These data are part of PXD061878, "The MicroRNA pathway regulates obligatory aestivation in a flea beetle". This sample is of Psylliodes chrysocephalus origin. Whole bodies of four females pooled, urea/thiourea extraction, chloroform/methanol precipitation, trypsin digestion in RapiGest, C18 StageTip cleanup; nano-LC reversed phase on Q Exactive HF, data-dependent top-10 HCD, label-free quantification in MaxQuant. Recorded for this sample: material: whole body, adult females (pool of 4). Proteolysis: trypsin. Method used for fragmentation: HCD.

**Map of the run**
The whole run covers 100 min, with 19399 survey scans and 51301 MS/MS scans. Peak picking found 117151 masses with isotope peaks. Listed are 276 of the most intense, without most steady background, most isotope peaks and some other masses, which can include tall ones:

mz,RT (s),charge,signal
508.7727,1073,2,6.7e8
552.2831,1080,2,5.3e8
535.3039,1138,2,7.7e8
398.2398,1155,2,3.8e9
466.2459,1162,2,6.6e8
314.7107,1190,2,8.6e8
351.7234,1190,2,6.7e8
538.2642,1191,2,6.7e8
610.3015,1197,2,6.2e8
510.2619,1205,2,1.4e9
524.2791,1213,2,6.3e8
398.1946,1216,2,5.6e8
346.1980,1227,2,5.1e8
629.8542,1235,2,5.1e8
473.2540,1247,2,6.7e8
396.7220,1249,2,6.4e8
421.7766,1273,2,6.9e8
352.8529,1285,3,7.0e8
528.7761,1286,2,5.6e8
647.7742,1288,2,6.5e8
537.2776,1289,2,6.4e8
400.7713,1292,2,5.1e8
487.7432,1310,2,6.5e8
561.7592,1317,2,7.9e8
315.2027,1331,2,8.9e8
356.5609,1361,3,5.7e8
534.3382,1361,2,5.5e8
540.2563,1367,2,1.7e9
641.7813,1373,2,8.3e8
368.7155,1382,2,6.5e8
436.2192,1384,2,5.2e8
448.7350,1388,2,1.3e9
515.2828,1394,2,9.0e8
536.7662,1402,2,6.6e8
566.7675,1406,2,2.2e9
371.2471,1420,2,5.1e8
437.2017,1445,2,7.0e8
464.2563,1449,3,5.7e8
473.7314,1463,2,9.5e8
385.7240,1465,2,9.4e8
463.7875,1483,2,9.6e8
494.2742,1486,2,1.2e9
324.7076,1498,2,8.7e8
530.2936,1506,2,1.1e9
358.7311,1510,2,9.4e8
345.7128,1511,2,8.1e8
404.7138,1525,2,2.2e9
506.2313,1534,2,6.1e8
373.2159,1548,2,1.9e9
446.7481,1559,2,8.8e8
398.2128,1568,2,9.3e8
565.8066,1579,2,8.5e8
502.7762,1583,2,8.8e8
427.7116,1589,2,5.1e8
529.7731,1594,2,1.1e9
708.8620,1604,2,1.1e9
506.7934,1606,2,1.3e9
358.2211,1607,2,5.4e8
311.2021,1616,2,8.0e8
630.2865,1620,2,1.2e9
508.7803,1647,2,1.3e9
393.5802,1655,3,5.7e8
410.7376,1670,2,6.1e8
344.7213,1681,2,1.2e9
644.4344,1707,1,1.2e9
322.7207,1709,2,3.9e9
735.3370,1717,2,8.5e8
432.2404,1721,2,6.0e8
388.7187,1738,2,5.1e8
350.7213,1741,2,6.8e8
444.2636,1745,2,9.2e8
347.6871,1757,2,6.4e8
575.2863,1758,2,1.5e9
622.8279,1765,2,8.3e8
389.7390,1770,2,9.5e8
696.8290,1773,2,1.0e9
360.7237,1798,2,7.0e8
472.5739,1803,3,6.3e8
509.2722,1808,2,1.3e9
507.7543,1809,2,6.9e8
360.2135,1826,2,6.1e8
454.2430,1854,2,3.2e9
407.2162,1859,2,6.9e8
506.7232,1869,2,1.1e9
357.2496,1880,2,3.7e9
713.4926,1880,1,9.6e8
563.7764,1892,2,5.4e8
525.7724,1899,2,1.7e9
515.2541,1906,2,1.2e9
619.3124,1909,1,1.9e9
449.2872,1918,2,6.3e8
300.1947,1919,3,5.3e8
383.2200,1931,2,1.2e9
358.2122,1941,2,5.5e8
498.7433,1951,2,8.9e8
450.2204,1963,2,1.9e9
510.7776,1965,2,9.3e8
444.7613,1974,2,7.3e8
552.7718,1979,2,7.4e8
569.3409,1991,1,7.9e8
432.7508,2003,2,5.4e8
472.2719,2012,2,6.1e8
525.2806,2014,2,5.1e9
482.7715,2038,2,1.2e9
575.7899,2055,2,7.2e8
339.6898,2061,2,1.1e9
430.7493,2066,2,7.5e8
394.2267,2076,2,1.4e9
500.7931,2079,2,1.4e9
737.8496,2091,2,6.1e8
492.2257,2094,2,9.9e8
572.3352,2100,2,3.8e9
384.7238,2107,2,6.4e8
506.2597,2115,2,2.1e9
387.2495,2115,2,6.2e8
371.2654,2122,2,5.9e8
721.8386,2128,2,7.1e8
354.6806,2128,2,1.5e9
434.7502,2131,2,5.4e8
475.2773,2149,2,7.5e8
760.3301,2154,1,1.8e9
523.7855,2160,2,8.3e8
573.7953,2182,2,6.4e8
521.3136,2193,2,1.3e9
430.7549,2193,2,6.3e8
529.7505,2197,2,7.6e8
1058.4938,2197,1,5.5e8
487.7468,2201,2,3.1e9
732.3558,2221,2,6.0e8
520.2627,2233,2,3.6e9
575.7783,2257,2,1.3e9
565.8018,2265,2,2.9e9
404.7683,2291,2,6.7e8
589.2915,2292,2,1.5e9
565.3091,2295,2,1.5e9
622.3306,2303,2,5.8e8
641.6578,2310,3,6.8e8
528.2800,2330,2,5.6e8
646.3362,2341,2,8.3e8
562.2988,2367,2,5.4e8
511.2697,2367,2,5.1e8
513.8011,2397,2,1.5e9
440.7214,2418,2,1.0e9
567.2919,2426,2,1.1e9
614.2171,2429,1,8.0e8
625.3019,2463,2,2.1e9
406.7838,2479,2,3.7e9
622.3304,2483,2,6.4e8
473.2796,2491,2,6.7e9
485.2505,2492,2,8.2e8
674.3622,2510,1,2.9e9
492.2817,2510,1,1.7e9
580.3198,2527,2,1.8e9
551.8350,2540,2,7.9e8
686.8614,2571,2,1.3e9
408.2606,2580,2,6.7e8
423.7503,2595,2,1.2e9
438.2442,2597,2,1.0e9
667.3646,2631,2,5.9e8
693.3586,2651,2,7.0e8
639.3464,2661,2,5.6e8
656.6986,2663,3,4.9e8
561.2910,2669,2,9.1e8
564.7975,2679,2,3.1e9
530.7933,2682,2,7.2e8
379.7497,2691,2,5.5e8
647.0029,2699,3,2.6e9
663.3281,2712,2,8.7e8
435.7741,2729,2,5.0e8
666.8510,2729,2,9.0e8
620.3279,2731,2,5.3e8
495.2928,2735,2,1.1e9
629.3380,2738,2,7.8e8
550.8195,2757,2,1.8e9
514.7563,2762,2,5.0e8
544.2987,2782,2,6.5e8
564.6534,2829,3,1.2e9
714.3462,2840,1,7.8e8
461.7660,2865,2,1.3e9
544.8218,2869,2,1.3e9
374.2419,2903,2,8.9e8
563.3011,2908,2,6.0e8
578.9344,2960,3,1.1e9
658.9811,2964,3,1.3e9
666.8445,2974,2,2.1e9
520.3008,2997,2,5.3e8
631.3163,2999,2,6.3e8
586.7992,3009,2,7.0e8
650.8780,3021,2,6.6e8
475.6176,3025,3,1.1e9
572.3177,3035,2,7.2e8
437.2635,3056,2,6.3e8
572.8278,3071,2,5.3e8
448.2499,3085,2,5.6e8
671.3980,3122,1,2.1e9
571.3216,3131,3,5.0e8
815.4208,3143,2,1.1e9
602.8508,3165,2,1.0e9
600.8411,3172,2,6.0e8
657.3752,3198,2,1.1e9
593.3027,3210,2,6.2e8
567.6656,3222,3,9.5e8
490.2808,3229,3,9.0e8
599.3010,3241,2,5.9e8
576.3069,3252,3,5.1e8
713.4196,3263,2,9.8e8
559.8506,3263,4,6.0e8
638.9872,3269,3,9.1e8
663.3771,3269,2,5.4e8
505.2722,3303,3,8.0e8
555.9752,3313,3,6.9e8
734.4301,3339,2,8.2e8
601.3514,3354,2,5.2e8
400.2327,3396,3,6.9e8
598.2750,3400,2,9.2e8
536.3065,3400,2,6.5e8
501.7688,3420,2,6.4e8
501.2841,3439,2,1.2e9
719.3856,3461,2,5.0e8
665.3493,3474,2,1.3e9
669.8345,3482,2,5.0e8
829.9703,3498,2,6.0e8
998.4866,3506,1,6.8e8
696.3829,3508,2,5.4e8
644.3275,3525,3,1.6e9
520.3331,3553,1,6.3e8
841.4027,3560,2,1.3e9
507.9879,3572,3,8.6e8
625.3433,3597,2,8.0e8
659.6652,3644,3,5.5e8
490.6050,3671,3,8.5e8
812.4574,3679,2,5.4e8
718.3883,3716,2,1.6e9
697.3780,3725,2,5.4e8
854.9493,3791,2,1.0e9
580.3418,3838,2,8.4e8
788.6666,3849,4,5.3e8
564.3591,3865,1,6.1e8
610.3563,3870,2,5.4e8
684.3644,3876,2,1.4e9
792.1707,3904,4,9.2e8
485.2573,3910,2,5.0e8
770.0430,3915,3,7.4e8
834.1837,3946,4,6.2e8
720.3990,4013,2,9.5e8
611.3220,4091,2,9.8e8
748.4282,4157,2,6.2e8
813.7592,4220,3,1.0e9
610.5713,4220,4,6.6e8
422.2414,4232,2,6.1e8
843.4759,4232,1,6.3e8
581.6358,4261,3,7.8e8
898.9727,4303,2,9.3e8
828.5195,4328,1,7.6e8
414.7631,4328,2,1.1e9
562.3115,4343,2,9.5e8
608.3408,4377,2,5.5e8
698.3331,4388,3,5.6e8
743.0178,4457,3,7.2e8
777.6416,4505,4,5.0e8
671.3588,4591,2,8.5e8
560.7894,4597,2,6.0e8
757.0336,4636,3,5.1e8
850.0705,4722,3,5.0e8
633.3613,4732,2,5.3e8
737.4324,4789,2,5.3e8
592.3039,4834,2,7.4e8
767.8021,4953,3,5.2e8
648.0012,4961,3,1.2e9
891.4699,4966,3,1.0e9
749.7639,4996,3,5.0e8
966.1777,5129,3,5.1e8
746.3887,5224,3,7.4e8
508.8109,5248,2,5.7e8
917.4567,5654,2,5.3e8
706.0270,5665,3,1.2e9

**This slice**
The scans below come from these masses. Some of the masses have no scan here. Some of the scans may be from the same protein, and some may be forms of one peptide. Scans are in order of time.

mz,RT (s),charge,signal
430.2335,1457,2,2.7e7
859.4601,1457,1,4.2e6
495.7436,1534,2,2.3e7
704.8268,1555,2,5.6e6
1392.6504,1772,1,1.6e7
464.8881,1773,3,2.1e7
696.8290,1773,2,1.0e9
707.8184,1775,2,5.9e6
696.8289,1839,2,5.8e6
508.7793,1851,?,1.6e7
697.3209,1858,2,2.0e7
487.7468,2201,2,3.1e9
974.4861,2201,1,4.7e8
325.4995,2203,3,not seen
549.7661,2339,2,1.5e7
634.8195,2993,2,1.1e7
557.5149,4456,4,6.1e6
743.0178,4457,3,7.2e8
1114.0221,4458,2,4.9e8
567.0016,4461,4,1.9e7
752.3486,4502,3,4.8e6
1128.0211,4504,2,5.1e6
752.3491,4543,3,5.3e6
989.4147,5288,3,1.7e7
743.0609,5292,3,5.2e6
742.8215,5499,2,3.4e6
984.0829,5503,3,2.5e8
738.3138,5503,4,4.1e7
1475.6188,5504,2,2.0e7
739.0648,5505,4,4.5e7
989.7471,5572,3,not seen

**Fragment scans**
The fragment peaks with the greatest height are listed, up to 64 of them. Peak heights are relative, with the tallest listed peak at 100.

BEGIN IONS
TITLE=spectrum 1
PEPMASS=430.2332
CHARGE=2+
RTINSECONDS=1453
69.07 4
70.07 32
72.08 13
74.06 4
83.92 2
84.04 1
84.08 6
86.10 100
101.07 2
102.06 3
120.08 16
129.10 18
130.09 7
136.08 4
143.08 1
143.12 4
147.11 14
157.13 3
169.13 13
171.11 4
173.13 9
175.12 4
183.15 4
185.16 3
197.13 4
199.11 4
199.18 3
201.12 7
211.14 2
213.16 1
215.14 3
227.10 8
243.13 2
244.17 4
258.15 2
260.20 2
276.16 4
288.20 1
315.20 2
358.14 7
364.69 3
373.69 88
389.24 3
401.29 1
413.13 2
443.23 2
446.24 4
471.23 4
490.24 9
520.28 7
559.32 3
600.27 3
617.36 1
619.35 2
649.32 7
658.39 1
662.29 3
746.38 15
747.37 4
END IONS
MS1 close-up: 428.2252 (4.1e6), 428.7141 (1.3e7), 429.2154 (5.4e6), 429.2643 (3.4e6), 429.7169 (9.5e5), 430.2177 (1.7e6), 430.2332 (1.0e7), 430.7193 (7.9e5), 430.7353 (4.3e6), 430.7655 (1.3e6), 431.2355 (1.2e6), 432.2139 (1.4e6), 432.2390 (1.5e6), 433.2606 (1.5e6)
Call: IPEMIEK
Estimated probability: 0.99
Next best: none found
Source protein: Uncharacterized protein (PSYICH_LOCUS2983, A0A9P0CMK9)
Assignments: 70.07: P immonium, 84.04: E-H2O immonium, 84.08: K-NH3 immonium, 86.10: L/I immonium, 102.06: E immonium, 129.10: y1-H2O, 130.09: y1-NH3, 147.11: y1, 183.15: a2, 199.11: internal PE-CO, 211.14: b2, 215.14: internal IE-CO, 227.10: internal PE, 243.13: internal IE, 258.15: y2-H2O, 276.16: y2, 358.14: internal PEM, 364.69: y6-H2O++, 373.69: y6++, 389.24: y3, 443.23: a4, 471.23: b4, 520.28: y4, 600.27: internal PEMIE, 649.32: y5, 746.38: y6

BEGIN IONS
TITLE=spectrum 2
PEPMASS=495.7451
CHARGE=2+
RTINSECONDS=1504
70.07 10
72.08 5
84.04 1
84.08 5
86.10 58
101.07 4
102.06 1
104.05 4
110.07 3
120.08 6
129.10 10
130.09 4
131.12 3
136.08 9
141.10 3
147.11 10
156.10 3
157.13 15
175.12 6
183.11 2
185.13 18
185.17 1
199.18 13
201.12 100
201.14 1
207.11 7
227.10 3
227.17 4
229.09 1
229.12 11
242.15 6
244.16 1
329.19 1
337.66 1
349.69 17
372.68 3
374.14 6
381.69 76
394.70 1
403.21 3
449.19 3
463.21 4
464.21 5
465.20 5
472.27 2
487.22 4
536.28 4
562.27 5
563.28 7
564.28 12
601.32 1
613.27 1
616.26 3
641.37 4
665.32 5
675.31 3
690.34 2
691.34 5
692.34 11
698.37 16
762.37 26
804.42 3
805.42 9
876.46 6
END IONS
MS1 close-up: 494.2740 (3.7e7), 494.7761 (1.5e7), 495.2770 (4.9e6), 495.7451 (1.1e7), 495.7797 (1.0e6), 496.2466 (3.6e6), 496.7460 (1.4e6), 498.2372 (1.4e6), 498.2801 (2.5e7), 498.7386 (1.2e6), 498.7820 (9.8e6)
Call: DIPEM(ox)IEK
Estimated probability: 0.95
Next best: none found
Source protein: Uncharacterized protein (PSYICH_LOCUS2983, A0A9P0CMK9)
Assignments: 70.07: P immonium, 84.04: E-H2O immonium, 84.08: K-NH3 immonium, 86.10: L/I immonium, 102.06: E immonium, 104.05: M immonium, 129.10: y1-H2O, 130.09: y1-NH3, 147.11: y1, 201.12: a2, 227.10: internal PE, 229.12: b2, 349.69: y6-CH4SO++, 372.68: y6-H2O++, 374.14: internal PEM(ox), 381.69: y6++, 472.27: y4-CH4SO, 487.22: internal IPEM(ox), 536.28: y4, 601.32: y5-CH4SO, 616.26: internal PEM(ox)IE, 665.32: y5, 698.37: y6-CH4SO, 762.37: y6

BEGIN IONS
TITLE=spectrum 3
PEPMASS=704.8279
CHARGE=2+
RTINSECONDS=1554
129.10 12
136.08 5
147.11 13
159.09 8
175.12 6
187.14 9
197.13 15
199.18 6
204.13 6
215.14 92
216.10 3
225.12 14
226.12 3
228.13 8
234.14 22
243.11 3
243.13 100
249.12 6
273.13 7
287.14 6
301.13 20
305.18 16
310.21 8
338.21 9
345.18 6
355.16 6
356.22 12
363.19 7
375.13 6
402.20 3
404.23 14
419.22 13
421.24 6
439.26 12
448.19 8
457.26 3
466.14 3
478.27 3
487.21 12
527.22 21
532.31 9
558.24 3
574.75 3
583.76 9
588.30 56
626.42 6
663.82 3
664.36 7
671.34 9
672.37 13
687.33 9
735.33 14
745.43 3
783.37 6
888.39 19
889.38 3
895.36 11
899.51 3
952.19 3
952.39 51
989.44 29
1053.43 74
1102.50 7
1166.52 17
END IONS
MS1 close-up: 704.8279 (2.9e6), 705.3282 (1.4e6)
Call: ELITGC(cam)M(ox)PQESK
Estimated probability: 0.99
Next best: none found
Source protein: Uncharacterized protein (PSYICH_LOCUS2983, A0A9P0CMK9)
Assignments: 129.10: y1-H2O, 147.11: y1, 215.14: a2, 225.12: b2-H2O, 226.12: internal PQ, 234.14: y2, 243.13: b2, 338.21: b3-H2O, 345.18: y3-H2O, 355.16: internal PQE, 356.22: b3, 363.19: y3, 439.26: b4-H2O, 448.19: y7++, 457.26: b4, 466.14: internal TGC(cam)M(ox), 527.22: y9++, 574.75: y10-H2O++, 583.76: y10++, 588.30: y5, 671.34: y6-CH4SO, 735.33: y6, 888.39: y8-CH4SO, 895.36: y7, 952.39: y8, 989.44: y9-CH4SO, 1053.43: y9, 1166.52: y10

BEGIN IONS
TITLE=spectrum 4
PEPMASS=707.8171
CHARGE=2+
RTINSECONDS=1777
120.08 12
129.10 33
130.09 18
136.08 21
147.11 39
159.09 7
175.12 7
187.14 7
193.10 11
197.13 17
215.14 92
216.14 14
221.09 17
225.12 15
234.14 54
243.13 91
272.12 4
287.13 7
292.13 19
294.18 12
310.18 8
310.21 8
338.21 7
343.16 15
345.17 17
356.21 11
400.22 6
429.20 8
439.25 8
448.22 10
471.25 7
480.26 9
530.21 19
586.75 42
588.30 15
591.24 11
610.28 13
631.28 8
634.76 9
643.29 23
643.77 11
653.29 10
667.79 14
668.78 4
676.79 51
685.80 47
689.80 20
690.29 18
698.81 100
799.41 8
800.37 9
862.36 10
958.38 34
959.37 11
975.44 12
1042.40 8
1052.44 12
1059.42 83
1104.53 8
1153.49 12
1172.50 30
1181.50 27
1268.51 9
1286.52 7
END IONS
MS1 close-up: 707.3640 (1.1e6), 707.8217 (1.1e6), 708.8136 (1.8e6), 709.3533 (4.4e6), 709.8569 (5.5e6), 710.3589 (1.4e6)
Compared with scan 3, this peptide measures about 5.98 Da heavier. Shared peaks include that scan's b2, b3, y1 and y2. Moved by the same mass, divided by the ion's charge: that scan's y8 to 958.38, y9 to 1059.42, y9++ to 530.21, y10 to 1172.50, y10++ to 586.75.
Call: ELITGC(cam)MPQESK, carrying a sodium ion in place of a proton (+21.982 Da) at an undetermined site
Estimated probability: 0.90
Next best: none found
Source protein: Uncharacterized protein (PSYICH_LOCUS2983, A0A9P0CMK9)
Assignments: 129.10: y1-H2O, 130.09: y1-NH3, 147.11: y1, 215.14: a2, 216.14: y2-H2O, 225.12: b2-H2O, 234.14: y2, 243.13: b2, 338.21: b3-H2O, 356.21: b3, 439.25: b4-H2O, 530.21: y9++, 586.75: y10++, 610.28: y5, 643.29: y11++, 698.81: prec-H2O++, 958.38: y8, 1042.40: y9-NH3, 1059.42: y9, 1172.50: y10, 1181.50: b10, 1268.51: b11

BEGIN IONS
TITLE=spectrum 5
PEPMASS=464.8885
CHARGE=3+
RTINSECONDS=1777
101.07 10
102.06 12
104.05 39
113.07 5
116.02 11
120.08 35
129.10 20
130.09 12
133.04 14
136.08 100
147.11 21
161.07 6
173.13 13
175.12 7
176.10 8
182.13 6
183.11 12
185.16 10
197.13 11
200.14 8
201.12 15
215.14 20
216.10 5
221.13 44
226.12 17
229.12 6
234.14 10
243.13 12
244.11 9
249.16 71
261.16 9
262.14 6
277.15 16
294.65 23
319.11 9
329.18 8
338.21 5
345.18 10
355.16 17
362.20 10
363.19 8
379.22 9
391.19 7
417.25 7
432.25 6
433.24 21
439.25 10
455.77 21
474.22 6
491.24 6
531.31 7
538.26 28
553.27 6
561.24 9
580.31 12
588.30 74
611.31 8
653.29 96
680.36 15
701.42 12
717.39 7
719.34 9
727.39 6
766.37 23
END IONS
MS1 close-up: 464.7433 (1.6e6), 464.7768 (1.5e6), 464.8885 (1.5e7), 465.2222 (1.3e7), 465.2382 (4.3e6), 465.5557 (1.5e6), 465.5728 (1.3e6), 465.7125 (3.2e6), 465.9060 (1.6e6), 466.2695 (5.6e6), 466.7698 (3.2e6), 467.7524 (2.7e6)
Compared with scan 3, this peptide measures about 16.00 Da lighter. The peaks in common include scan 3's b2, y1, y2, y3 and y5. Shifted by that mass: scan 3's y6 to 719.34.
Call: ELITGC(cam)MPQESK
Estimated probability: 0.99
Next best: none found
Source protein: Uncharacterized protein (PSYICH_LOCUS2983, A0A9P0CMK9)
Assignments: 101.07: Q immonium, 102.06: a1, 104.05: M immonium, 129.10: y1-H2O, 130.09: y1-NH3, 133.04: C(cam) immonium, 147.11: y1, 215.14: a2, 234.14: y2, 243.13: b2, 294.65: y5++, 319.11: internal TGC(cam), 338.21: b3-H2O, 345.18: y3-H2O, 355.16: internal PQE, 363.19: y3, 439.25: b4-H2O, 474.22: y4-NH3, 491.24: y4, 588.30: y5, 719.34: y6
Further peaks fit a co-eluting peptide: YLDFSER (2+), giving 175.12: y1, 277.15: b2, 391.19: y3, 538.26: y4, 653.29: y5, 766.37: y6

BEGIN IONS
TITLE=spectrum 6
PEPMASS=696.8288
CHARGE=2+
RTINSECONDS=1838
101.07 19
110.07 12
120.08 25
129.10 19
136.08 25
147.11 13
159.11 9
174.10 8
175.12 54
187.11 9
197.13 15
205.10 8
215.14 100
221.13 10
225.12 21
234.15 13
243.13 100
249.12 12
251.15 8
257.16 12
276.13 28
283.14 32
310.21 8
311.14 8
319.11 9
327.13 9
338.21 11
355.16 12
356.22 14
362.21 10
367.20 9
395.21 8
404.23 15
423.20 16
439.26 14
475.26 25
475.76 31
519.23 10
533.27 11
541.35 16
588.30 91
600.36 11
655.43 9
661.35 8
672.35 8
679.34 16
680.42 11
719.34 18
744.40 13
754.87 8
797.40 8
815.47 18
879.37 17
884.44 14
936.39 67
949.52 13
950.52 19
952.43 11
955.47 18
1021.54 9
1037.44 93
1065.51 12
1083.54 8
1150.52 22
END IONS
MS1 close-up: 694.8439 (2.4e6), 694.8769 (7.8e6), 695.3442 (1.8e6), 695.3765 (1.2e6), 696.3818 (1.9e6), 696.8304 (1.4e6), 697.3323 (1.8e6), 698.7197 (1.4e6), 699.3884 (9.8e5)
Same neutral mass as scan 5, at another charge. Shared peaks include scan 5's b2, y1, y2, y5 and y6.
Call: ELITGC(cam)MPQESK
Estimated probability: 0.99
Next best: none found
Source protein: Uncharacterized protein (PSYICH_LOCUS2983, A0A9P0CMK9)
Assignments: 101.07: Q immonium, 129.10: y1-H2O, 147.11: y1, 215.14: a2, 225.12: b2-H2O, 234.15: y2, 243.13: b2, 319.11: internal TGC(cam), 338.21: b3-H2O, 355.16: internal PQE, 356.22: b3, 439.26: b4-H2O, 588.30: y5, 719.34: y6, 879.37: y7, 936.39: y8, 1037.44: y9, 1150.52: y10

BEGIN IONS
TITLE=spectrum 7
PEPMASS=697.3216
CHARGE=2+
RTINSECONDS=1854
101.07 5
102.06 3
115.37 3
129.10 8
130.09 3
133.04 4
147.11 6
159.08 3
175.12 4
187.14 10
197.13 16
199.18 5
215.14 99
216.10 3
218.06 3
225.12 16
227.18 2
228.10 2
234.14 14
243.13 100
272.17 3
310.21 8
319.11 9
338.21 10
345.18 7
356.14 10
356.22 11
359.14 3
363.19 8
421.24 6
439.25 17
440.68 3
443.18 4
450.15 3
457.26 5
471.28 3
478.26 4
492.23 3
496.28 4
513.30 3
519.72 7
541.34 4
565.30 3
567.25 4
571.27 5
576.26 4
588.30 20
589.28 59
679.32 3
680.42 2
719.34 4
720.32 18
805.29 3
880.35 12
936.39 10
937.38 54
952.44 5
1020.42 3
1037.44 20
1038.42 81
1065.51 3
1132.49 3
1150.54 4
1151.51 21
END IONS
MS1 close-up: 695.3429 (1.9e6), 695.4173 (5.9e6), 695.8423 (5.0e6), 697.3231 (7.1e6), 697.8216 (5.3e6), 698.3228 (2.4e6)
Against scan 5, this peptide measures about 0.98 Da heavier. Shared peaks include scan 5's b2, y1, y2 and y3. Shifted by that mass: scan 5's y4 to 492.23, y5 to 589.28, y6 to 720.32.
Call: ELITGC(cam)MPQ(deam)ESK
Estimated probability: 0.99
Next best: none found
Source protein: Uncharacterized protein (PSYICH_LOCUS2983, A0A9P0CMK9)
Assignments: 102.06: a1, 129.10: y1-H2O, 130.09: y1-NH3, 133.04: C(cam) immonium, 147.11: y1, 159.08: internal TG, 199.18: internal LI-CO, 215.14: a2, 218.06: internal GC(cam), 225.12: b2-H2O, 227.18: internal LI, 234.14: y2, 243.13: b2, 319.11: internal TGC(cam), 338.21: b3-H2O, 345.18: y3-H2O, 356.14: internal PQ(deam)E, 356.22: b3, 363.19: y3, 439.25: b4-H2O, 440.68: y7++, 443.18: internal PQ(deam)ES, 450.15: internal TGC(cam)M, 457.26: b4, 492.23: y4, 496.28: b5-H2O, 519.72: y9++, 567.25: y10-H2O++, 571.27: y5-H2O, 576.26: y10++, 589.28: y5, 720.32: y6, 880.35: y7, 937.38: y8, 1020.42: y9-H2O, 1038.42: y9, 1151.51: y10

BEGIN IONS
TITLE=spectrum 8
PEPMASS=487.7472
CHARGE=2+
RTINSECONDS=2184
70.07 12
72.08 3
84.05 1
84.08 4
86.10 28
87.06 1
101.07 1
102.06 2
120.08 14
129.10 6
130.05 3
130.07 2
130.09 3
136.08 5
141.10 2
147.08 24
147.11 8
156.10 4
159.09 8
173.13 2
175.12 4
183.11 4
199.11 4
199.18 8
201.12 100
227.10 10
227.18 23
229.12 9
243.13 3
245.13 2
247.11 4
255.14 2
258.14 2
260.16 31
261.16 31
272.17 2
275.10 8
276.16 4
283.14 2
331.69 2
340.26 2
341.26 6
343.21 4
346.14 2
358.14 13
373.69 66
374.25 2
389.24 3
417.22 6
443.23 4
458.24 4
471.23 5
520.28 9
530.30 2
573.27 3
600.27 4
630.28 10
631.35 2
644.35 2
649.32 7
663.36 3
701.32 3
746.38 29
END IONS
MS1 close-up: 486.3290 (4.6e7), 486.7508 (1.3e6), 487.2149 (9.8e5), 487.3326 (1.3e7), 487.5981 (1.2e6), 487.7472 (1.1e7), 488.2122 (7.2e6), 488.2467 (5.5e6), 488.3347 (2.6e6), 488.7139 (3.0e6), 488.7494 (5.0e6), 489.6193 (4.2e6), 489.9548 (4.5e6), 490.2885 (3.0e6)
Compared with scan 2, this peptide measures about 16.00 Da lighter. Shared peaks include scan 2's b2 and y1. Shifted by that mass, divided by the ion's charge: that scan's y4 to 520.28, y5 to 649.32, y6 to 746.38, y6++ to 373.69.
Call: DIPEMIEK
Estimated probability: 0.99
Next best: none found
Source protein: Uncharacterized protein (PSYICH_LOCUS2983, A0A9P0CMK9)
Assignments: 70.07: P immonium, 84.05: E-H2O immonium, 84.08: K-NH3 immonium, 86.10: L/I immonium, 102.06: E immonium, 129.10: y1-H2O, 130.09: y1-NH3, 147.11: y1, 199.11: internal PE-CO, 201.12: a2, 227.10: internal PE, 229.12: b2, 243.13: internal IE, 245.13: internal MI, 258.14: y2-H2O, 276.16: y2, 358.14: internal PEM, 373.69: y6++, 389.24: y3, 471.23: internal IPEM, 520.28: y4, 600.27: internal PEMIE, 649.32: y5, 746.38: y6

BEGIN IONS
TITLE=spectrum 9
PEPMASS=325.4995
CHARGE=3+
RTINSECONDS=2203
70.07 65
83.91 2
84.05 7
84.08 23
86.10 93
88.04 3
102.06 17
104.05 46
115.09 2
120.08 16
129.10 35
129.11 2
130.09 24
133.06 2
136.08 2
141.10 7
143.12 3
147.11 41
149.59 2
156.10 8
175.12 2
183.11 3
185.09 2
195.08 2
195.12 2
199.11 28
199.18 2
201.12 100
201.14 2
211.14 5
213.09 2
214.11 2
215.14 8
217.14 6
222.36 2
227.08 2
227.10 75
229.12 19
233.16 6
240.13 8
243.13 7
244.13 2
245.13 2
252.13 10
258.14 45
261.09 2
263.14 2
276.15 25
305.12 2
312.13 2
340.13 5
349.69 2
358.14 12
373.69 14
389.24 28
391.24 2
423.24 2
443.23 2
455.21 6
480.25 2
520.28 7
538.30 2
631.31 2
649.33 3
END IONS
The same neutral mass as scan 8, in a different charge state and at about the same time. Recurring here: that scan's b2, y1, y2, y3, y4, y5 and y6++.
Call: DIPEMIEK
Estimated probability: 0.99
Next best: none found
Source protein: Uncharacterized protein (PSYICH_LOCUS2983, A0A9P0CMK9)
Assignments: 70.07: P immonium, 84.05: E-H2O immonium, 84.08: K-NH3 immonium, 86.10: L/I immonium, 88.04: a1, 102.06: E immonium, 104.05: M immonium, 129.10: y1-H2O, 130.09: y1-NH3, 147.11: y1, 195.12: y3++, 199.11: internal PE-CO, 201.12: a2, 211.14: internal IP, 215.14: internal IE-CO, 217.14: internal MI-CO, 227.10: internal PE, 229.12: b2, 243.13: internal IE, 245.13: internal MI, 258.14: y2-H2O, 261.09: internal EM, 276.15: y2, 340.13: internal PEM-H2O, 358.14: internal PEM, 373.69: y6++, 389.24: y3, 455.21: b4, 520.28: y4, 631.31: y5-H2O, 649.33: y5

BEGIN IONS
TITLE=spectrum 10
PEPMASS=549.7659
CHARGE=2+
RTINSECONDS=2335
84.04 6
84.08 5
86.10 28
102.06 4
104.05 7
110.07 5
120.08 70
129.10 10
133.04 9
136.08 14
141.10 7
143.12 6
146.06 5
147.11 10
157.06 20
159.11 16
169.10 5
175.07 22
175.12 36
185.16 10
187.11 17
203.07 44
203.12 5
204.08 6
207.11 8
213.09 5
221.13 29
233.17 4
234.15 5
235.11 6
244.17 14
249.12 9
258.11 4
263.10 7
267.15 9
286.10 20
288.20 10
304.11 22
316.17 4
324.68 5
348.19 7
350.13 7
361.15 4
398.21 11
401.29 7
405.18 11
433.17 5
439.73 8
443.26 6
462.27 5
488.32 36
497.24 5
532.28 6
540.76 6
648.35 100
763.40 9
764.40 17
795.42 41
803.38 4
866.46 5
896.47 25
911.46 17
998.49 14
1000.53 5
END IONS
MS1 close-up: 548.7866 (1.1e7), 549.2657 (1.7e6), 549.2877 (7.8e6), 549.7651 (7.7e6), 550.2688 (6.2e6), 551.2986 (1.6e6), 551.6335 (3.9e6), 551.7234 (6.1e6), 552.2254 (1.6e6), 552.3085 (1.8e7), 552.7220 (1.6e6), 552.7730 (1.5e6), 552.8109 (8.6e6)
Call: SDTFC(cam)SLIR
Estimated probability: 0.99
Next best: none found
Source protein: Uncharacterized protein (PSYICH_LOCUS2983, A0A9P0CMK9)
Assignments: 86.10: L/I immonium, 120.08: F immonium, 133.04: C(cam) immonium, 175.07: a2, 175.12: y1, 203.07: b2, 221.13: internal TF-CO, 249.12: internal TF, 286.10: b3-H2O, 288.20: y2, 304.11: b3, 316.17: y5-NH3++, 324.68: y5++, 361.15: internal C(cam)SL, 398.21: y6++, 401.29: y3, 433.17: b4-H2O, 439.73: y7-H2O++, 488.32: y4, 497.24: y8-H2O++, 540.76: prec-H2O++, 648.35: y5, 795.42: y6, 896.47: y7

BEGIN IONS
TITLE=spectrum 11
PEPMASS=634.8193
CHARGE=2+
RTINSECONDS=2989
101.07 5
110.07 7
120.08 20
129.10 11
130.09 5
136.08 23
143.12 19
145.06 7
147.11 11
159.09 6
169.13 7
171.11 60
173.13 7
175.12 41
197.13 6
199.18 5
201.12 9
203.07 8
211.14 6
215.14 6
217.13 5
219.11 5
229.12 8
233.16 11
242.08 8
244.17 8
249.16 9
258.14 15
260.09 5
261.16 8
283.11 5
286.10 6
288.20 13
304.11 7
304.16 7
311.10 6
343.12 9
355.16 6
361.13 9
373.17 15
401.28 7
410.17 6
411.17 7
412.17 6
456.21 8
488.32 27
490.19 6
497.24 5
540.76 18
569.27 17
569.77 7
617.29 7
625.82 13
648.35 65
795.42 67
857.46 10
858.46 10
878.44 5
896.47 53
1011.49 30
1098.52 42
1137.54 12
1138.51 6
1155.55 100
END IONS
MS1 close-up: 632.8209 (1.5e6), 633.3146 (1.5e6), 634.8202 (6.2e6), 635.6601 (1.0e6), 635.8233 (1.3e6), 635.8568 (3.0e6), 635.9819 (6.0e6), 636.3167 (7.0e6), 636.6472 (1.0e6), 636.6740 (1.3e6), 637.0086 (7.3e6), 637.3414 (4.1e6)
Call: LGSDTFC(cam)SLIR
Estimated probability: 0.50
Next best: IGSDTFC(cam)SLIR - 0.50
The I/L forms fit the peaks equally well.
Source protein: Uncharacterized protein (PSYICH_LOCUS2983, A0A9P0CMK9)
Assignments (best match): 120.08: F immonium, 143.12: a2, 145.06: internal GS, 171.11: b2, 173.13: internal SL-CO, 175.12: y1, 201.12: internal SL, 203.07: internal SD, 258.14: b3, 288.20: y2, 361.13: internal GSDT, 373.17: b4, 456.21: b5-H2O, 488.32: y4, 540.76: y9-H2O++, 569.27: y10-H2O++, 569.77: y10-NH3++, 625.82: prec-H2O++, 648.35: y5, 795.42: y6, 896.47: y7, 1011.49: y8, 1098.52: y9, 1137.54: y10-H2O, 1138.51: y10-NH3, 1155.55: y10

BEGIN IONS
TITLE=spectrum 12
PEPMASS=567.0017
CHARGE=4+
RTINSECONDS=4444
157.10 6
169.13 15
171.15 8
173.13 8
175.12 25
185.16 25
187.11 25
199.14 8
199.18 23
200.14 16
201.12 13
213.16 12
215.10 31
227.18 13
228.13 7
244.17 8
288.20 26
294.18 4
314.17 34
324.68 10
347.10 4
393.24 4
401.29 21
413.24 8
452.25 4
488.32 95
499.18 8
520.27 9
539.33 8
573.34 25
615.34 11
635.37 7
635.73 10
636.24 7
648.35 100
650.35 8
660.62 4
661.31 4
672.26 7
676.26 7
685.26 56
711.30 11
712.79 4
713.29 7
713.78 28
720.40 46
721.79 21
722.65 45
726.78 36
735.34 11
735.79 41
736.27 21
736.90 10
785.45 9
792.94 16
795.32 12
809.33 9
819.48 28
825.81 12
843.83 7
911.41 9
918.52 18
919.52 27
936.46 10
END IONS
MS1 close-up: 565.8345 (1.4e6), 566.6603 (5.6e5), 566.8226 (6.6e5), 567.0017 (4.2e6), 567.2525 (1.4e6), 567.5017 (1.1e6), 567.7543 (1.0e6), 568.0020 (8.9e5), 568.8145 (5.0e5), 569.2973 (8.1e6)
Call: VGEC(cam)VEAVDLGSDTFC(cam)SLIR and a calcium ion in place of two protons (+37.947 Da), position not fixed by the fragments
Estimated probability: 0.40
Next best: something else - 0.60
Source protein: Uncharacterized protein (PSYICH_LOCUS2983, A0A9P0CMK9), if the peptide is right
Assignments: 157.10: b2, 175.12: y1, 288.20: y2, 324.68: y5++, 347.10: internal GEC(cam), 401.29: y3, 488.32: y4, 648.35: y5, 711.30: y12++

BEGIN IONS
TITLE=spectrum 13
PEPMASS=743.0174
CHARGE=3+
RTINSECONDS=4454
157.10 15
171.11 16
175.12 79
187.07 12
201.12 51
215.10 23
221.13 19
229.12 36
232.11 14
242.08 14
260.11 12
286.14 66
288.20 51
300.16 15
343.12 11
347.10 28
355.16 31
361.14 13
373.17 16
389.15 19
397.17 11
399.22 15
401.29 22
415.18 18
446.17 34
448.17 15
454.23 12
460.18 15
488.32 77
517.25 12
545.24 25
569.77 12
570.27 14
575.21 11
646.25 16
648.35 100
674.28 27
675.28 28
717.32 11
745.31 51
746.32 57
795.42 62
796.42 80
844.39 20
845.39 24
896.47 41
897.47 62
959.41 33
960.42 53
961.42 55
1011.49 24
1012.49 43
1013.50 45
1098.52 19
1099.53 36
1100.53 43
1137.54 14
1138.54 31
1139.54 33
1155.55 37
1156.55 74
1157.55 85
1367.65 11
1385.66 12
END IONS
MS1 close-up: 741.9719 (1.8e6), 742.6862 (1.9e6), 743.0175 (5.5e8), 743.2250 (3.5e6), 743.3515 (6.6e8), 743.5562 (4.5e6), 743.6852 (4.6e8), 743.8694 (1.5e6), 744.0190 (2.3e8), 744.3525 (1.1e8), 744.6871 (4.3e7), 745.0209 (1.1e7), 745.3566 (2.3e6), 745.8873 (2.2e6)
Compared with scan 10, the neutral mass is about 1128.51 Da heavier. Recurring here: that scan's y1, y2, y3, y4, y5, y6 and y7.
Call: VGEC(cam)VEAVDLGSDTFC(cam)SLIR
Estimated probability: 0.99
Next best: none found
Source protein: Uncharacterized protein (PSYICH_LOCUS2983, A0A9P0CMK9)
Assignments: 157.10: b2, 171.11: internal AV, 175.12: y1, 187.07: internal GE, 201.12: internal SL, 215.10: internal VD, 229.12: internal VE, 286.14: b3, 288.20: y2, 300.16: internal VEA, 347.10: internal GEC(cam), 373.17: internal DLGS, 389.15: internal EC(cam)V, 401.29: y3, 415.18: internal EAVD, 446.17: b4, 460.18: internal C(cam)VEA, 488.32: y4, 517.25: a5, 545.24: b5, 648.35: y5, 674.28: b6, 795.42: y6, 844.39: b8, 896.47: y7, 959.41: b9, 1011.49: y8, 1098.52: y9, 1137.54: y10-H2O, 1155.55: y10

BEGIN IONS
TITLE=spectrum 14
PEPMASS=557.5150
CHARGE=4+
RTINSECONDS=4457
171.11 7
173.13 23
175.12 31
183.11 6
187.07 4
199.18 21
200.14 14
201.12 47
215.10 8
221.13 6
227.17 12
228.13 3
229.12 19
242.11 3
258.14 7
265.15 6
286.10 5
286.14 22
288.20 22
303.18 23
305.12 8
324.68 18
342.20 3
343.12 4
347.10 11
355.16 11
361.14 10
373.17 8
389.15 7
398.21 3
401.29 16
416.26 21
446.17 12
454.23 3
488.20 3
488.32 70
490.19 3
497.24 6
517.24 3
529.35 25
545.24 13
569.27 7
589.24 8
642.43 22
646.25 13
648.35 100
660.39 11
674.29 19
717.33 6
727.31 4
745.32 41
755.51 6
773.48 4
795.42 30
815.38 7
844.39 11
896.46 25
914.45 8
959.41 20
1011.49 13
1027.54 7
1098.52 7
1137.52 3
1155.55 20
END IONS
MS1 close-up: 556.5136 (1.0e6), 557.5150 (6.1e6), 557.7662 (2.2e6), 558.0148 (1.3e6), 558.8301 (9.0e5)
Same neutral mass as scan 13, at another charge and at about the same time. Recurring here: scan 13's y3, y4, y5, y6, y7, y8, y9 and y10.
Call: VGEC(cam)VEAVDLGSDTFC(cam)SLIR
Estimated probability: 0.99
Next best: none found
Source protein: Uncharacterized protein (PSYICH_LOCUS2983, A0A9P0CMK9)
Assignments: 171.11: internal AV, 173.13: internal SL-CO, 175.12: y1, 183.11: internal SL-H2O, 187.07: internal GE, 199.18: internal LI-CO, 201.12: internal SL, 215.10: internal VD, 227.17: internal LI, 229.12: internal VE, 258.14: a3, 286.14: b3, 288.20: y2, 324.68: y5++, 347.10: internal GEC(cam), 361.14: internal GSDT, 373.17: internal DLGS, 389.15: internal EC(cam)V, 398.21: y6++, 401.29: y3, 446.17: b4, 488.32: y4, 497.24: y8-H2O++, 517.24: a5, 545.24: b5, 569.27: y10-H2O++, 648.35: y5, 674.29: b6, 717.33: a7, 727.31: b7-H2O, 745.32: b7, 795.42: y6, 844.39: b8, 896.46: y7, 959.41: b9, 1011.49: y8, 1098.52: y9, 1155.55: y10

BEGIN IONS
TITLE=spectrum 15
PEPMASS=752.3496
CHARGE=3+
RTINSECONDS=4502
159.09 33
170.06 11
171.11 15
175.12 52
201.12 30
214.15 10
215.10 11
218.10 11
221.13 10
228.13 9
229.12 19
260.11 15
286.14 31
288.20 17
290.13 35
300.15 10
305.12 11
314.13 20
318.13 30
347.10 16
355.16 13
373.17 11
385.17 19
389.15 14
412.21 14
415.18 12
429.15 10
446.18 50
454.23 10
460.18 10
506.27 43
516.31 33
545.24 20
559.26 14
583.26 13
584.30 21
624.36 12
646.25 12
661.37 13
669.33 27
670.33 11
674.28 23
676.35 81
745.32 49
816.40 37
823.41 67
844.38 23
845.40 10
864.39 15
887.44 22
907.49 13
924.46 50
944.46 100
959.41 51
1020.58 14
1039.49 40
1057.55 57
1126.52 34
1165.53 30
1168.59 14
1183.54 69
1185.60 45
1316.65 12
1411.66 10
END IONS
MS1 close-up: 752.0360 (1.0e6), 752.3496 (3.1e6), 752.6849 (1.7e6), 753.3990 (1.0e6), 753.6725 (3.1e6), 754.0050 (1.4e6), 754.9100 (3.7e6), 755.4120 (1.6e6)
Against scan 14, this peptide measures about 28.00 Da heavier. Shared peaks include scan 14's b3, b5, b6, b7, b8, b9, y1 and y2. Shifted by that mass, divided by the ion's charge: that scan's y4 to 516.31, y5 to 676.35, y6 to 823.41, y6++ to 412.21, y7 to 924.46.
Call: VGEC(cam)VEAVDLGSDTFC(cam)S(fo)LIR
Estimated probability: 0.85
Next best: something else - 0.15
Source protein: Uncharacterized protein (PSYICH_LOCUS2983, A0A9P0CMK9)
Assignments: 171.11: internal AV, 175.12: y1, 201.12: internal VE-CO, 215.10: internal VD, 229.12: internal VE, 260.11: internal C(cam)V, 286.14: b3, 288.20: y2, 300.15: internal VEA, 347.10: internal GEC(cam), 389.15: internal EC(cam)V, 412.21: y6++, 415.18: internal EAVD, 460.18: internal C(cam)VEA, 516.31: y4, 545.24: b5, 583.26: y10-H2O++, 674.28: b6, 676.35: y5, 745.32: b7, 823.41: y6, 844.38: b8, 924.46: y7, 959.41: b9, 1039.49: y8, 1126.52: y9, 1165.53: y10-H2O, 1183.54: y10, 1411.66: y12

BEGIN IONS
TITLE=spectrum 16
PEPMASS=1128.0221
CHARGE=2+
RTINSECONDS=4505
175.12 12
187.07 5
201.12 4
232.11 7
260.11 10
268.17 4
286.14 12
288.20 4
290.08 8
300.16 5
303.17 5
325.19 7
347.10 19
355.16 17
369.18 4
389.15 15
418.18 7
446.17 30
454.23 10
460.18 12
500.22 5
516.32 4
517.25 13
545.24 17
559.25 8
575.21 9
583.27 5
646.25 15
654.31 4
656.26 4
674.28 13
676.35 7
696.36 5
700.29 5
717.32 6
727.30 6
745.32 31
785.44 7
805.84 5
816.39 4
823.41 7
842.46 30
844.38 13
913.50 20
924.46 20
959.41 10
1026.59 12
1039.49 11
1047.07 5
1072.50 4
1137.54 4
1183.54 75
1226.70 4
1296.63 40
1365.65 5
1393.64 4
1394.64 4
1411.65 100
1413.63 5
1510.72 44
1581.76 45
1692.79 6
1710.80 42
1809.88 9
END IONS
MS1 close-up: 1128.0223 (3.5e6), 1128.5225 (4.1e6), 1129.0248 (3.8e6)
Same neutral mass as scan 15, at another charge and at about the same time. Recurring here: scan 15's y2, y4, y5, y6, y7, y8, y10 and y12.
Call: VGEC(cam)VEAVDLGSDTFC(cam)S(fo)LIR
Estimated probability: 0.85
Next best: something else - 0.15
Source protein: Uncharacterized protein (PSYICH_LOCUS2983, A0A9P0CMK9)
Assignments: 175.12: y1, 187.07: internal GE, 232.11: internal C(cam)V-CO, 260.11: internal C(cam)V, 286.14: b3, 288.20: y2, 290.08: internal EC(cam), 300.16: internal VEA, 347.10: internal GEC(cam), 389.15: internal EC(cam)V, 418.18: a4, 446.17: b4, 460.18: internal C(cam)VEA, 516.32: y4, 517.25: a5, 545.24: b5, 583.27: y10-H2O++, 674.28: b6, 676.35: y5, 717.32: a7, 727.30: b7-H2O, 745.32: b7, 816.39: a8, 823.41: y6, 844.38: b8, 924.46: y7, 959.41: b9, 1039.49: y8, 1072.50: b10, 1183.54: y10, 1296.63: y11, 1393.64: y12-H2O, 1394.64: y12-NH3, 1411.65: y12, 1510.72: y13, 1581.76: y14, 1692.79: y15-H2O, 1710.80: y15, 1809.88: y16

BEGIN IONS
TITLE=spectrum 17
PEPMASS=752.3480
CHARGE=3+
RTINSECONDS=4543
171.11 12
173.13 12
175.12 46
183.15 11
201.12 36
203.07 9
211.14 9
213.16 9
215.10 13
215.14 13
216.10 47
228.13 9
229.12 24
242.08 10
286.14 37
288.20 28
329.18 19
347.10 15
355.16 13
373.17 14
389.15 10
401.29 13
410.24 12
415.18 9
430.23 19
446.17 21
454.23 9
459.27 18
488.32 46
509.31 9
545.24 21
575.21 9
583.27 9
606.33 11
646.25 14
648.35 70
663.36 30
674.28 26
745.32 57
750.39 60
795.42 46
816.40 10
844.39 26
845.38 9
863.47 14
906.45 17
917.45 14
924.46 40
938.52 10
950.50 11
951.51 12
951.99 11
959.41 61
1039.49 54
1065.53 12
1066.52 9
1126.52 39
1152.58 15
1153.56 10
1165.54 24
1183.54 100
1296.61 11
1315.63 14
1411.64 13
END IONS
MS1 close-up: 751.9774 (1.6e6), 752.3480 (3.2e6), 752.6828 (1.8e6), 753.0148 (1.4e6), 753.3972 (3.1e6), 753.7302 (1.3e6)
The same precursor as scan 15. A modification may sit on another residue here, which would move the fragments between the two sites. Shared peaks include that scan's b9, y1, y2, y7, y8, y9, y10 and y12.
Call: VGEC(cam)VEAVDLGSDT(fo)FC(cam)SLIR
Estimated probability: 0.90
Next best: none found
Source protein: Uncharacterized protein (PSYICH_LOCUS2983, A0A9P0CMK9)
Assignments: 171.11: internal AV, 173.13: internal SL-CO, 175.12: y1, 201.12: internal SL, 203.07: internal SD, 215.10: internal VD, 229.12: internal VE, 286.14: b3, 288.20: y2, 347.10: internal GEC(cam), 389.15: internal EC(cam)V, 401.29: y3, 415.18: internal EAVD, 446.17: b4, 454.23: y7-NH3++, 488.32: y4, 545.24: b5, 583.27: y10-H2O++, 648.35: y5, 674.28: b6, 745.32: b7, 795.42: y6, 816.40: a8, 844.39: b8, 906.45: y7-H2O, 924.46: y7, 959.41: b9, 1039.49: y8, 1126.52: y9, 1165.54: y10-H2O, 1183.54: y10, 1411.64: y12

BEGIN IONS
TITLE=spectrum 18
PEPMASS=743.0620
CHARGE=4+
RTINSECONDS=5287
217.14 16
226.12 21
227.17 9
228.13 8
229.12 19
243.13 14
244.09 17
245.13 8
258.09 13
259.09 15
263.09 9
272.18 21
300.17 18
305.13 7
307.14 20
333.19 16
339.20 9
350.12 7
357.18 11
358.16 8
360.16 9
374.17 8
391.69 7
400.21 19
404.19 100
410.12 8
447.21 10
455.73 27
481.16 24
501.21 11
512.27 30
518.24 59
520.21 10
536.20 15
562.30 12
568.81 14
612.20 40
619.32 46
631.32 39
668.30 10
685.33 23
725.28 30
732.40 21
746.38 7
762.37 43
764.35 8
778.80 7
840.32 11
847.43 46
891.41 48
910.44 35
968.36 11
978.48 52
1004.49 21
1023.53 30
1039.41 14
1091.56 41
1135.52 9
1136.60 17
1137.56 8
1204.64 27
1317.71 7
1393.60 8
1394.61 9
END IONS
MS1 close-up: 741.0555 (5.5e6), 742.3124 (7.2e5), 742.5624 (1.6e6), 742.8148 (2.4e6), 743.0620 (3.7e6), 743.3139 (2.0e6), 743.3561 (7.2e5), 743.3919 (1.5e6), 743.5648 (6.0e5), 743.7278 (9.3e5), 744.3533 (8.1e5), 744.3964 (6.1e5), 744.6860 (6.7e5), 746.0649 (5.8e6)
Call: MMM(ox)AMIDQAC(cam)SSTVEEMLEMLNPC(cam)K at M+3
Estimated probability: 0.65
Next best: M(ox)MMAMIDQAC(cam)SSTVEEMLEMLNPC(cam)K at M+3 - 0.20; MM(ox)MAMIDQAC(cam)SSTVEEMLEMLNPC(cam)K at M+3 - 0.10
These differ only in where the modification sits.
Source protein: Uncharacterized protein (PSYICH_LOCUS2983, A0A9P0CMK9)
Assignments (best match): 263.09: b2, 307.14: y2, 350.12: internal MM(ox)A, 357.18: internal IDQ, 360.16: internal MID, 374.17: internal EML, 404.19: y3, 410.12: b3, 481.16: b4, 501.21: y4-NH3, 518.24: y4, 612.20: b5, 631.32: y5, 725.28: b6, 762.37: y6, 840.32: b7, 891.41: y7, 968.36: b8, 1004.49: y8, 1039.41: b9, 1135.52: y9, 1393.60: y11, 1394.61: y11 iso1

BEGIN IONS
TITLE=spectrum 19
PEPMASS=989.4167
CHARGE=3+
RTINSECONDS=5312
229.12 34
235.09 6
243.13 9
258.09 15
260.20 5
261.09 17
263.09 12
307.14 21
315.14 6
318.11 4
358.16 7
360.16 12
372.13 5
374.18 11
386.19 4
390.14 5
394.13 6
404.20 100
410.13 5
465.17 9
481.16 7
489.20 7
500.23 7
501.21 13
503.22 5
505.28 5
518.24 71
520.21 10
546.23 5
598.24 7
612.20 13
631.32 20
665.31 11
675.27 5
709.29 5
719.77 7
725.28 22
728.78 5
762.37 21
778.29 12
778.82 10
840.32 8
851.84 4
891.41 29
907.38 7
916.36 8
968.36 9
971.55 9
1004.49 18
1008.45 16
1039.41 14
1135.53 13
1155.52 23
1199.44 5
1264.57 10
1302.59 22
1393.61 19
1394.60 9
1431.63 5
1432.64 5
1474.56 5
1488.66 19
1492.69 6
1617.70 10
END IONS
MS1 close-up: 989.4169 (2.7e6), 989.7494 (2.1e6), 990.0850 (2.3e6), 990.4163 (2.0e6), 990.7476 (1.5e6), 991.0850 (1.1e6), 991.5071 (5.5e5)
Call: MMMAM(ox)IDQAC(cam)SSTVEEMLEMLNPC(cam)K
Estimated probability: 0.65
Next best: MMM(ox)AMIDQAC(cam)SSTVEEMLEMLNPC(cam)K - 0.25; M(ox)MMAMIDQAC(cam)SSTVEEMLEMLNPC(cam)K - 0.05
These differ only in where the modification sits.
Source protein: Uncharacterized protein (PSYICH_LOCUS2983, A0A9P0CMK9)
Assignments (best match): 229.12: internal ID, 235.09: a2, 243.13: internal LE, 258.09: internal PC(cam), 261.09: internal EM, 263.09: b2, 307.14: y2, 358.16: internal VEE, 372.13: internal NPC(cam), 374.18: internal EML, 386.19: y3-H2O, 390.14: internal EEM, 394.13: b3, 404.20: y3, 465.17: b4, 481.16: internal MMAM(ox), 489.20: internal VEEM, 500.23: y4-H2O, 501.21: y4-NH3, 503.22: internal EEML, 518.24: y4, 612.20: b5, 631.32: y5, 725.28: b6, 762.37: y6, 840.32: b7, 891.41: y7, 968.36: b8, 1004.49: y8, 1039.41: b9, 1135.53: y9, 1199.44: b10, 1264.57: y10, 1393.61: y11, 1474.56: b13, 1492.69: y12

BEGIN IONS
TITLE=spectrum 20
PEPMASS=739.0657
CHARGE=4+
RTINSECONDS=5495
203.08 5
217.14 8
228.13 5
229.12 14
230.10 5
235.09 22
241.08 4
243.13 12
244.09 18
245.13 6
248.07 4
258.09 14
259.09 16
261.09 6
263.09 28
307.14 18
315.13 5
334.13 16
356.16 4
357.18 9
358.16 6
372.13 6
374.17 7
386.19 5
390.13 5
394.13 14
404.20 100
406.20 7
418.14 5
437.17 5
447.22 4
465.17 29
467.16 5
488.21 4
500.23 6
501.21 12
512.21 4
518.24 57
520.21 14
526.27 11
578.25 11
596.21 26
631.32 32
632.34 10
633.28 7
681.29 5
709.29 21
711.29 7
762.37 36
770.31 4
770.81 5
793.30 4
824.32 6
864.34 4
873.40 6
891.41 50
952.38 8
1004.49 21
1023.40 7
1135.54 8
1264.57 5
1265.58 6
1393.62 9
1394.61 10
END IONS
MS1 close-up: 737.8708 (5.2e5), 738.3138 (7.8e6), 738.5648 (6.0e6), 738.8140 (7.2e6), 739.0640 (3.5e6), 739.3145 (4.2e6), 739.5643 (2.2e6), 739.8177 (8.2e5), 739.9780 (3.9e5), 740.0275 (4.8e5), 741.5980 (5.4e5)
Call: MMMAMIDQAC(cam)SSTVEEMLEMLNPC(cam)K at M+3
Estimated probability: 0.99
Next best: none found
Source protein: Uncharacterized protein (PSYICH_LOCUS2983, A0A9P0CMK9)
Assignments: 203.08: internal MA, 217.14: internal MI-CO, 228.13: internal LN, 229.12: internal ID, 230.10: internal PC(cam)-CO, 235.09: a2, 241.08: internal EE-H2O, 243.13: internal LE, 244.09: internal DQ, 245.13: internal MI, 248.07: internal C(cam)S, 258.09: internal PC(cam), 259.09: internal EE, 261.09: internal EM, 263.09: b2, 307.14: y2, 315.13: internal DQA, 334.13: internal MMA, 356.16: internal EML-H2O, 357.18: internal IDQ, 358.16: internal VEE, 372.13: internal NPC(cam), 374.17: internal EML, 386.19: y3-H2O, 390.13: internal EEM, 394.13: b3, 404.20: y3, 437.17: a4, 465.17: b4, 488.21: internal MIDQ, 501.21: y4-NH3, 518.24: y4, 596.21: b5, 631.32: y5, 709.29: b6, 762.37: y6, 824.32: b7, 873.40: y7-H2O, 891.41: y7, 952.38: b8, 1004.49: y8, 1023.40: b9, 1135.54: y9, 1264.57: y10, 1265.58: y10 iso1, 1393.62: y11, 1394.61: y11 iso1

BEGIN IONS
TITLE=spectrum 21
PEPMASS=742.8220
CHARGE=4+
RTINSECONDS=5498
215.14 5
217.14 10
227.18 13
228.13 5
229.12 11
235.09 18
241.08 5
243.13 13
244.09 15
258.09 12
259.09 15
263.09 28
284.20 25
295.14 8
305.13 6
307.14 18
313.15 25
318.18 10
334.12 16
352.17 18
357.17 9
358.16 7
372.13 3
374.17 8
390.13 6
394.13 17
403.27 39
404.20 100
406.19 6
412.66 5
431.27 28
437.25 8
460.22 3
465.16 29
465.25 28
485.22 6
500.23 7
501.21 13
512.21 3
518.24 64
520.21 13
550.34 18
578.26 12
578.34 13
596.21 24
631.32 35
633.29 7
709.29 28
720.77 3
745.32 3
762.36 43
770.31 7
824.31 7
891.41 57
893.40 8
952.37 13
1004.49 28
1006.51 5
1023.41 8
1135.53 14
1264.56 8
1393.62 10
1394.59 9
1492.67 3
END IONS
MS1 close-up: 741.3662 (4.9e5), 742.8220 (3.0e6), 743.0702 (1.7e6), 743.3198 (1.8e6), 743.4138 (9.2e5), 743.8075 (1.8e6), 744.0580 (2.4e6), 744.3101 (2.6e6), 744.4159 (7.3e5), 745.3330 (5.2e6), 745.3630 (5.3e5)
Call: MMMAMIDQAC(cam)SSTVEEM(ox)LEMLNPC(cam)K at M+2
Estimated probability: 0.90
Next best: none found
Source protein: Uncharacterized protein (PSYICH_LOCUS2983, A0A9P0CMK9)
Assignments: 215.14: internal LE-CO, 228.13: internal LN, 229.12: internal ID, 235.09: a2, 241.08: internal EE-H2O, 243.13: internal LE, 244.09: internal DQ, 258.09: internal PC(cam), 259.09: internal EE, 263.09: b2, 307.14: y2, 334.12: internal MMA, 357.17: internal IDQ, 358.16: internal VEE, 372.13: internal NPC(cam), 374.17: internal LEM, 394.13: b3, 404.20: y3, 465.16: b4, 485.22: internal LNPC(cam), 500.23: y4-H2O, 501.21: y4-NH3, 518.24: y4, 596.21: b5, 631.32: y5, 709.29: b6, 762.36: y6, 891.41: y7, 952.37: b8, 1004.49: y8, 1023.41: b9

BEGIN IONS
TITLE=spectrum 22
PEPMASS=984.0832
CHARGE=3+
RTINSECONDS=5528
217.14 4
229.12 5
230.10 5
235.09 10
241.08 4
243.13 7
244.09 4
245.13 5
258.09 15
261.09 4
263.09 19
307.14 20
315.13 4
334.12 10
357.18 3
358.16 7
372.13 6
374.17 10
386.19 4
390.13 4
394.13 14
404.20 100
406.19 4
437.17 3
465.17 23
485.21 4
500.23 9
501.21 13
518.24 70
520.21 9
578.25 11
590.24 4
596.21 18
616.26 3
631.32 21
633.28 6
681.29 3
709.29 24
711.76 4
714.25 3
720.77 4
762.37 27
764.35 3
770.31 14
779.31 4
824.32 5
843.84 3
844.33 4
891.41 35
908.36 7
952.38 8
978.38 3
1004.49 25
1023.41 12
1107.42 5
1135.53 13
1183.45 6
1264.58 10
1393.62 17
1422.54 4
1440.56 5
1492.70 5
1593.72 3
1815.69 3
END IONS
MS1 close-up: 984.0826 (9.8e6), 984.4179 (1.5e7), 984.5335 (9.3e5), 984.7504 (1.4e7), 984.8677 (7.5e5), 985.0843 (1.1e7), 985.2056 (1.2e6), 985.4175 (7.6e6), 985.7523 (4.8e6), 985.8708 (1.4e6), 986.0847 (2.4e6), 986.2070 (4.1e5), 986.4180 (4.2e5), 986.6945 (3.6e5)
Call: MMMAMIDQAC(cam)SSTVEEMLEMLNPC(cam)K
Estimated probability: 0.99
Next best: none found
Source protein: Uncharacterized protein (PSYICH_LOCUS2983, A0A9P0CMK9)
Assignments: 217.14: internal MI-CO, 229.12: internal ID, 230.10: internal PC(cam)-CO, 235.09: a2, 243.13: internal LE, 244.09: internal DQ, 245.13: internal MI, 258.09: internal PC(cam), 261.09: internal EM, 263.09: b2, 307.14: y2, 315.13: internal DQA, 334.12: internal MMA, 357.18: internal IDQ, 358.16: internal VEE, 372.13: internal NPC(cam), 374.17: internal EML, 386.19: y3-H2O, 390.13: internal EEM, 394.13: b3, 404.20: y3, 437.17: a4, 465.17: b4, 500.23: y4-H2O, 501.21: y4-NH3, 518.24: y4, 596.21: b5, 631.32: y5, 681.29: a6, 709.29: b6, 762.37: y6, 824.32: b7, 891.41: y7, 952.38: b8, 1004.49: y8, 1023.41: b9, 1135.53: y9, 1183.45: b10, 1264.58: y10, 1393.62: y11, 1440.56: b13-H2O, 1593.72: y13

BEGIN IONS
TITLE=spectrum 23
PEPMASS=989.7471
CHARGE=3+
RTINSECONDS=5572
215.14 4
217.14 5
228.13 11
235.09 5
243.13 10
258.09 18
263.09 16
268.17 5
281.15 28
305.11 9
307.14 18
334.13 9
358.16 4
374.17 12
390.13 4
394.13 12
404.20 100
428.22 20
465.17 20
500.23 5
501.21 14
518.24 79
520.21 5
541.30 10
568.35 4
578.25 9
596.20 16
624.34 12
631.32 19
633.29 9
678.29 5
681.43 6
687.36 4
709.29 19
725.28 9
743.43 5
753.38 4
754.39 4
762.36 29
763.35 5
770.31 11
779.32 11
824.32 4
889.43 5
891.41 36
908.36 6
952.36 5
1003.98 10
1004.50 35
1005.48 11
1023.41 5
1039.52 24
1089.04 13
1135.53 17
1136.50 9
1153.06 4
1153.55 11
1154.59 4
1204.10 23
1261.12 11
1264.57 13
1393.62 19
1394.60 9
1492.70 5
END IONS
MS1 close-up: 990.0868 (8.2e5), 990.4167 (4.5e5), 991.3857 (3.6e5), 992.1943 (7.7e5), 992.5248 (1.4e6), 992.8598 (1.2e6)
Call: MMMAM(ox)IDQAC(cam)SSTVEEMLEMLNPC(cam)K at M+1
Estimated probability: 0.90
Next best: MMMAMIDQAC(cam)SSTVEEM(ox)LEMLNPC(cam)K at M+1 - 0.05
These differ only in where the modification sits.
Source protein: Uncharacterized protein (PSYICH_LOCUS2983, A0A9P0CMK9)
Assignments (best match): 215.14: internal LE-CO, 228.13: internal LN, 235.09: a2, 243.13: internal LE, 258.09: internal PC(cam), 263.09: b2, 307.14: y2, 334.13: internal MMA, 358.16: internal VEE, 374.17: internal EML, 390.13: internal EEM, 394.13: b3, 404.20: y3, 465.17: b4, 500.23: y4-H2O, 501.21: y4-NH3, 518.24: y4, 631.32: y5, 725.28: b6, 762.36: y6, 891.41: y7, 1004.50: y8, 1135.53: y9, 1264.57: y10, 1393.62: y11, 1492.70: y12

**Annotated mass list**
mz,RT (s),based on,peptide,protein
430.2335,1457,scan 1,IPEMIEK,Uncharacterized protein (A0A9P0CMK9)
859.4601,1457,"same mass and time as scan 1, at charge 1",IPEMIEK,Uncharacterized protein (A0A9P0CMK9)
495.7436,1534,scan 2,DIPEM(ox)IEK,Uncharacterized protein (A0A9P0CMK9)
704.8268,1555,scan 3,ELITGC(cam)M(ox)PQESK,Uncharacterized protein (A0A9P0CMK9)
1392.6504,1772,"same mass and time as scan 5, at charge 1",ELITGC(cam)MPQESK,Uncharacterized protein (A0A9P0CMK9)
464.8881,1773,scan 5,ELITGC(cam)MPQESK,Uncharacterized protein (A0A9P0CMK9)
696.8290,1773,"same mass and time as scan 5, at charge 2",ELITGC(cam)MPQESK,Uncharacterized protein (A0A9P0CMK9)
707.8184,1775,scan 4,ELITGC(cam)MPQESK + a sodium ion in place of a proton (+21.982 Da) (site open),Uncharacterized protein (A0A9P0CMK9)
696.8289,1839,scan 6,ELITGC(cam)MPQESK,Uncharacterized protein (A0A9P0CMK9)
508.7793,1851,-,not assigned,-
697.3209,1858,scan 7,ELITGC(cam)MPQ(deam)ESK,Uncharacterized protein (A0A9P0CMK9)
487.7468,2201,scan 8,DIPEMIEK,Uncharacterized protein (A0A9P0CMK9)
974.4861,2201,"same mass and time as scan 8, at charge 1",DIPEMIEK,Uncharacterized protein (A0A9P0CMK9)
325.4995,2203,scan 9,DIPEMIEK,Uncharacterized protein (A0A9P0CMK9)
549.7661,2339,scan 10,SDTFC(cam)SLIR,Uncharacterized protein (A0A9P0CMK9)
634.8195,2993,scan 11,LGSDTFC(cam)SLIR (I or L uncertain),Uncharacterized protein (A0A9P0CMK9)
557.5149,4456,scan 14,VGEC(cam)VEAVDLGSDTFC(cam)SLIR,Uncharacterized protein (A0A9P0CMK9)
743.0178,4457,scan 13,VGEC(cam)VEAVDLGSDTFC(cam)SLIR,Uncharacterized protein (A0A9P0CMK9)
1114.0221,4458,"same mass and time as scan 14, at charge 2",VGEC(cam)VEAVDLGSDTFC(cam)SLIR,Uncharacterized protein (A0A9P0CMK9)
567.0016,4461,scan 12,"VGEC(cam)VEAVDLGSDTFC(cam)SLIR and a calcium ion in place of two protons (+37.947 Da), position not fixed by the fragments (only a guess)","Uncharacterized protein (A0A9P0CMK9), if the peptide is right"
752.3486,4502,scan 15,VGEC(cam)VEAVDLGSDTFC(cam)S(fo)LIR,Uncharacterized protein (A0A9P0CMK9)
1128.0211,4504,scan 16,VGEC(cam)VEAVDLGSDTFC(cam)S(fo)LIR,Uncharacterized protein (A0A9P0CMK9)
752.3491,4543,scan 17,VGEC(cam)VEAVDLGSDT(fo)FC(cam)SLIR,Uncharacterized protein (A0A9P0CMK9)
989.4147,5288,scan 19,MMMAM(ox)IDQAC(cam)SSTVEEMLEMLNPC(cam)K (site uncertain),Uncharacterized protein (A0A9P0CMK9)
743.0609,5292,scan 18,MMM(ox)AMIDQAC(cam)SSTVEEMLEMLNPC(cam)K at M+3 (site uncertain),Uncharacterized protein (A0A9P0CMK9)
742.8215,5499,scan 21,MMMAMIDQAC(cam)SSTVEEM(ox)LEMLNPC(cam)K at M+2,Uncharacterized protein (A0A9P0CMK9)
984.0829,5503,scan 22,MMMAMIDQAC(cam)SSTVEEMLEMLNPC(cam)K,Uncharacterized protein (A0A9P0CMK9)
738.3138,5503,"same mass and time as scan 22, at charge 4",MMMAMIDQAC(cam)SSTVEEMLEMLNPC(cam)K,Uncharacterized protein (A0A9P0CMK9)
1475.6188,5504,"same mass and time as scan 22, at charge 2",MMMAMIDQAC(cam)SSTVEEMLEMLNPC(cam)K,Uncharacterized protein (A0A9P0CMK9)
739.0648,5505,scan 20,MMMAMIDQAC(cam)SSTVEEMLEMLNPC(cam)K at M+3,Uncharacterized protein (A0A9P0CMK9)
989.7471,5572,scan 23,MMMAM(ox)IDQAC(cam)SSTVEEMLEMLNPC(cam)K at M+1 (site uncertain),Uncharacterized protein (A0A9P0CMK9)

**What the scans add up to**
- Scans 1, 2, 3, 4, 5, 6, 7, 8, 9, 10, 11, 13, 14, 15, 16, 17, 18, 19, 20, 21, 22 and 23: 7 peptides of Uncharacterized protein (PSYICH_LOCUS2983, A0A9P0CMK9). These scans cover residues 75-94 and 106-150 of its 230 residues. Scan 12 may belong here too.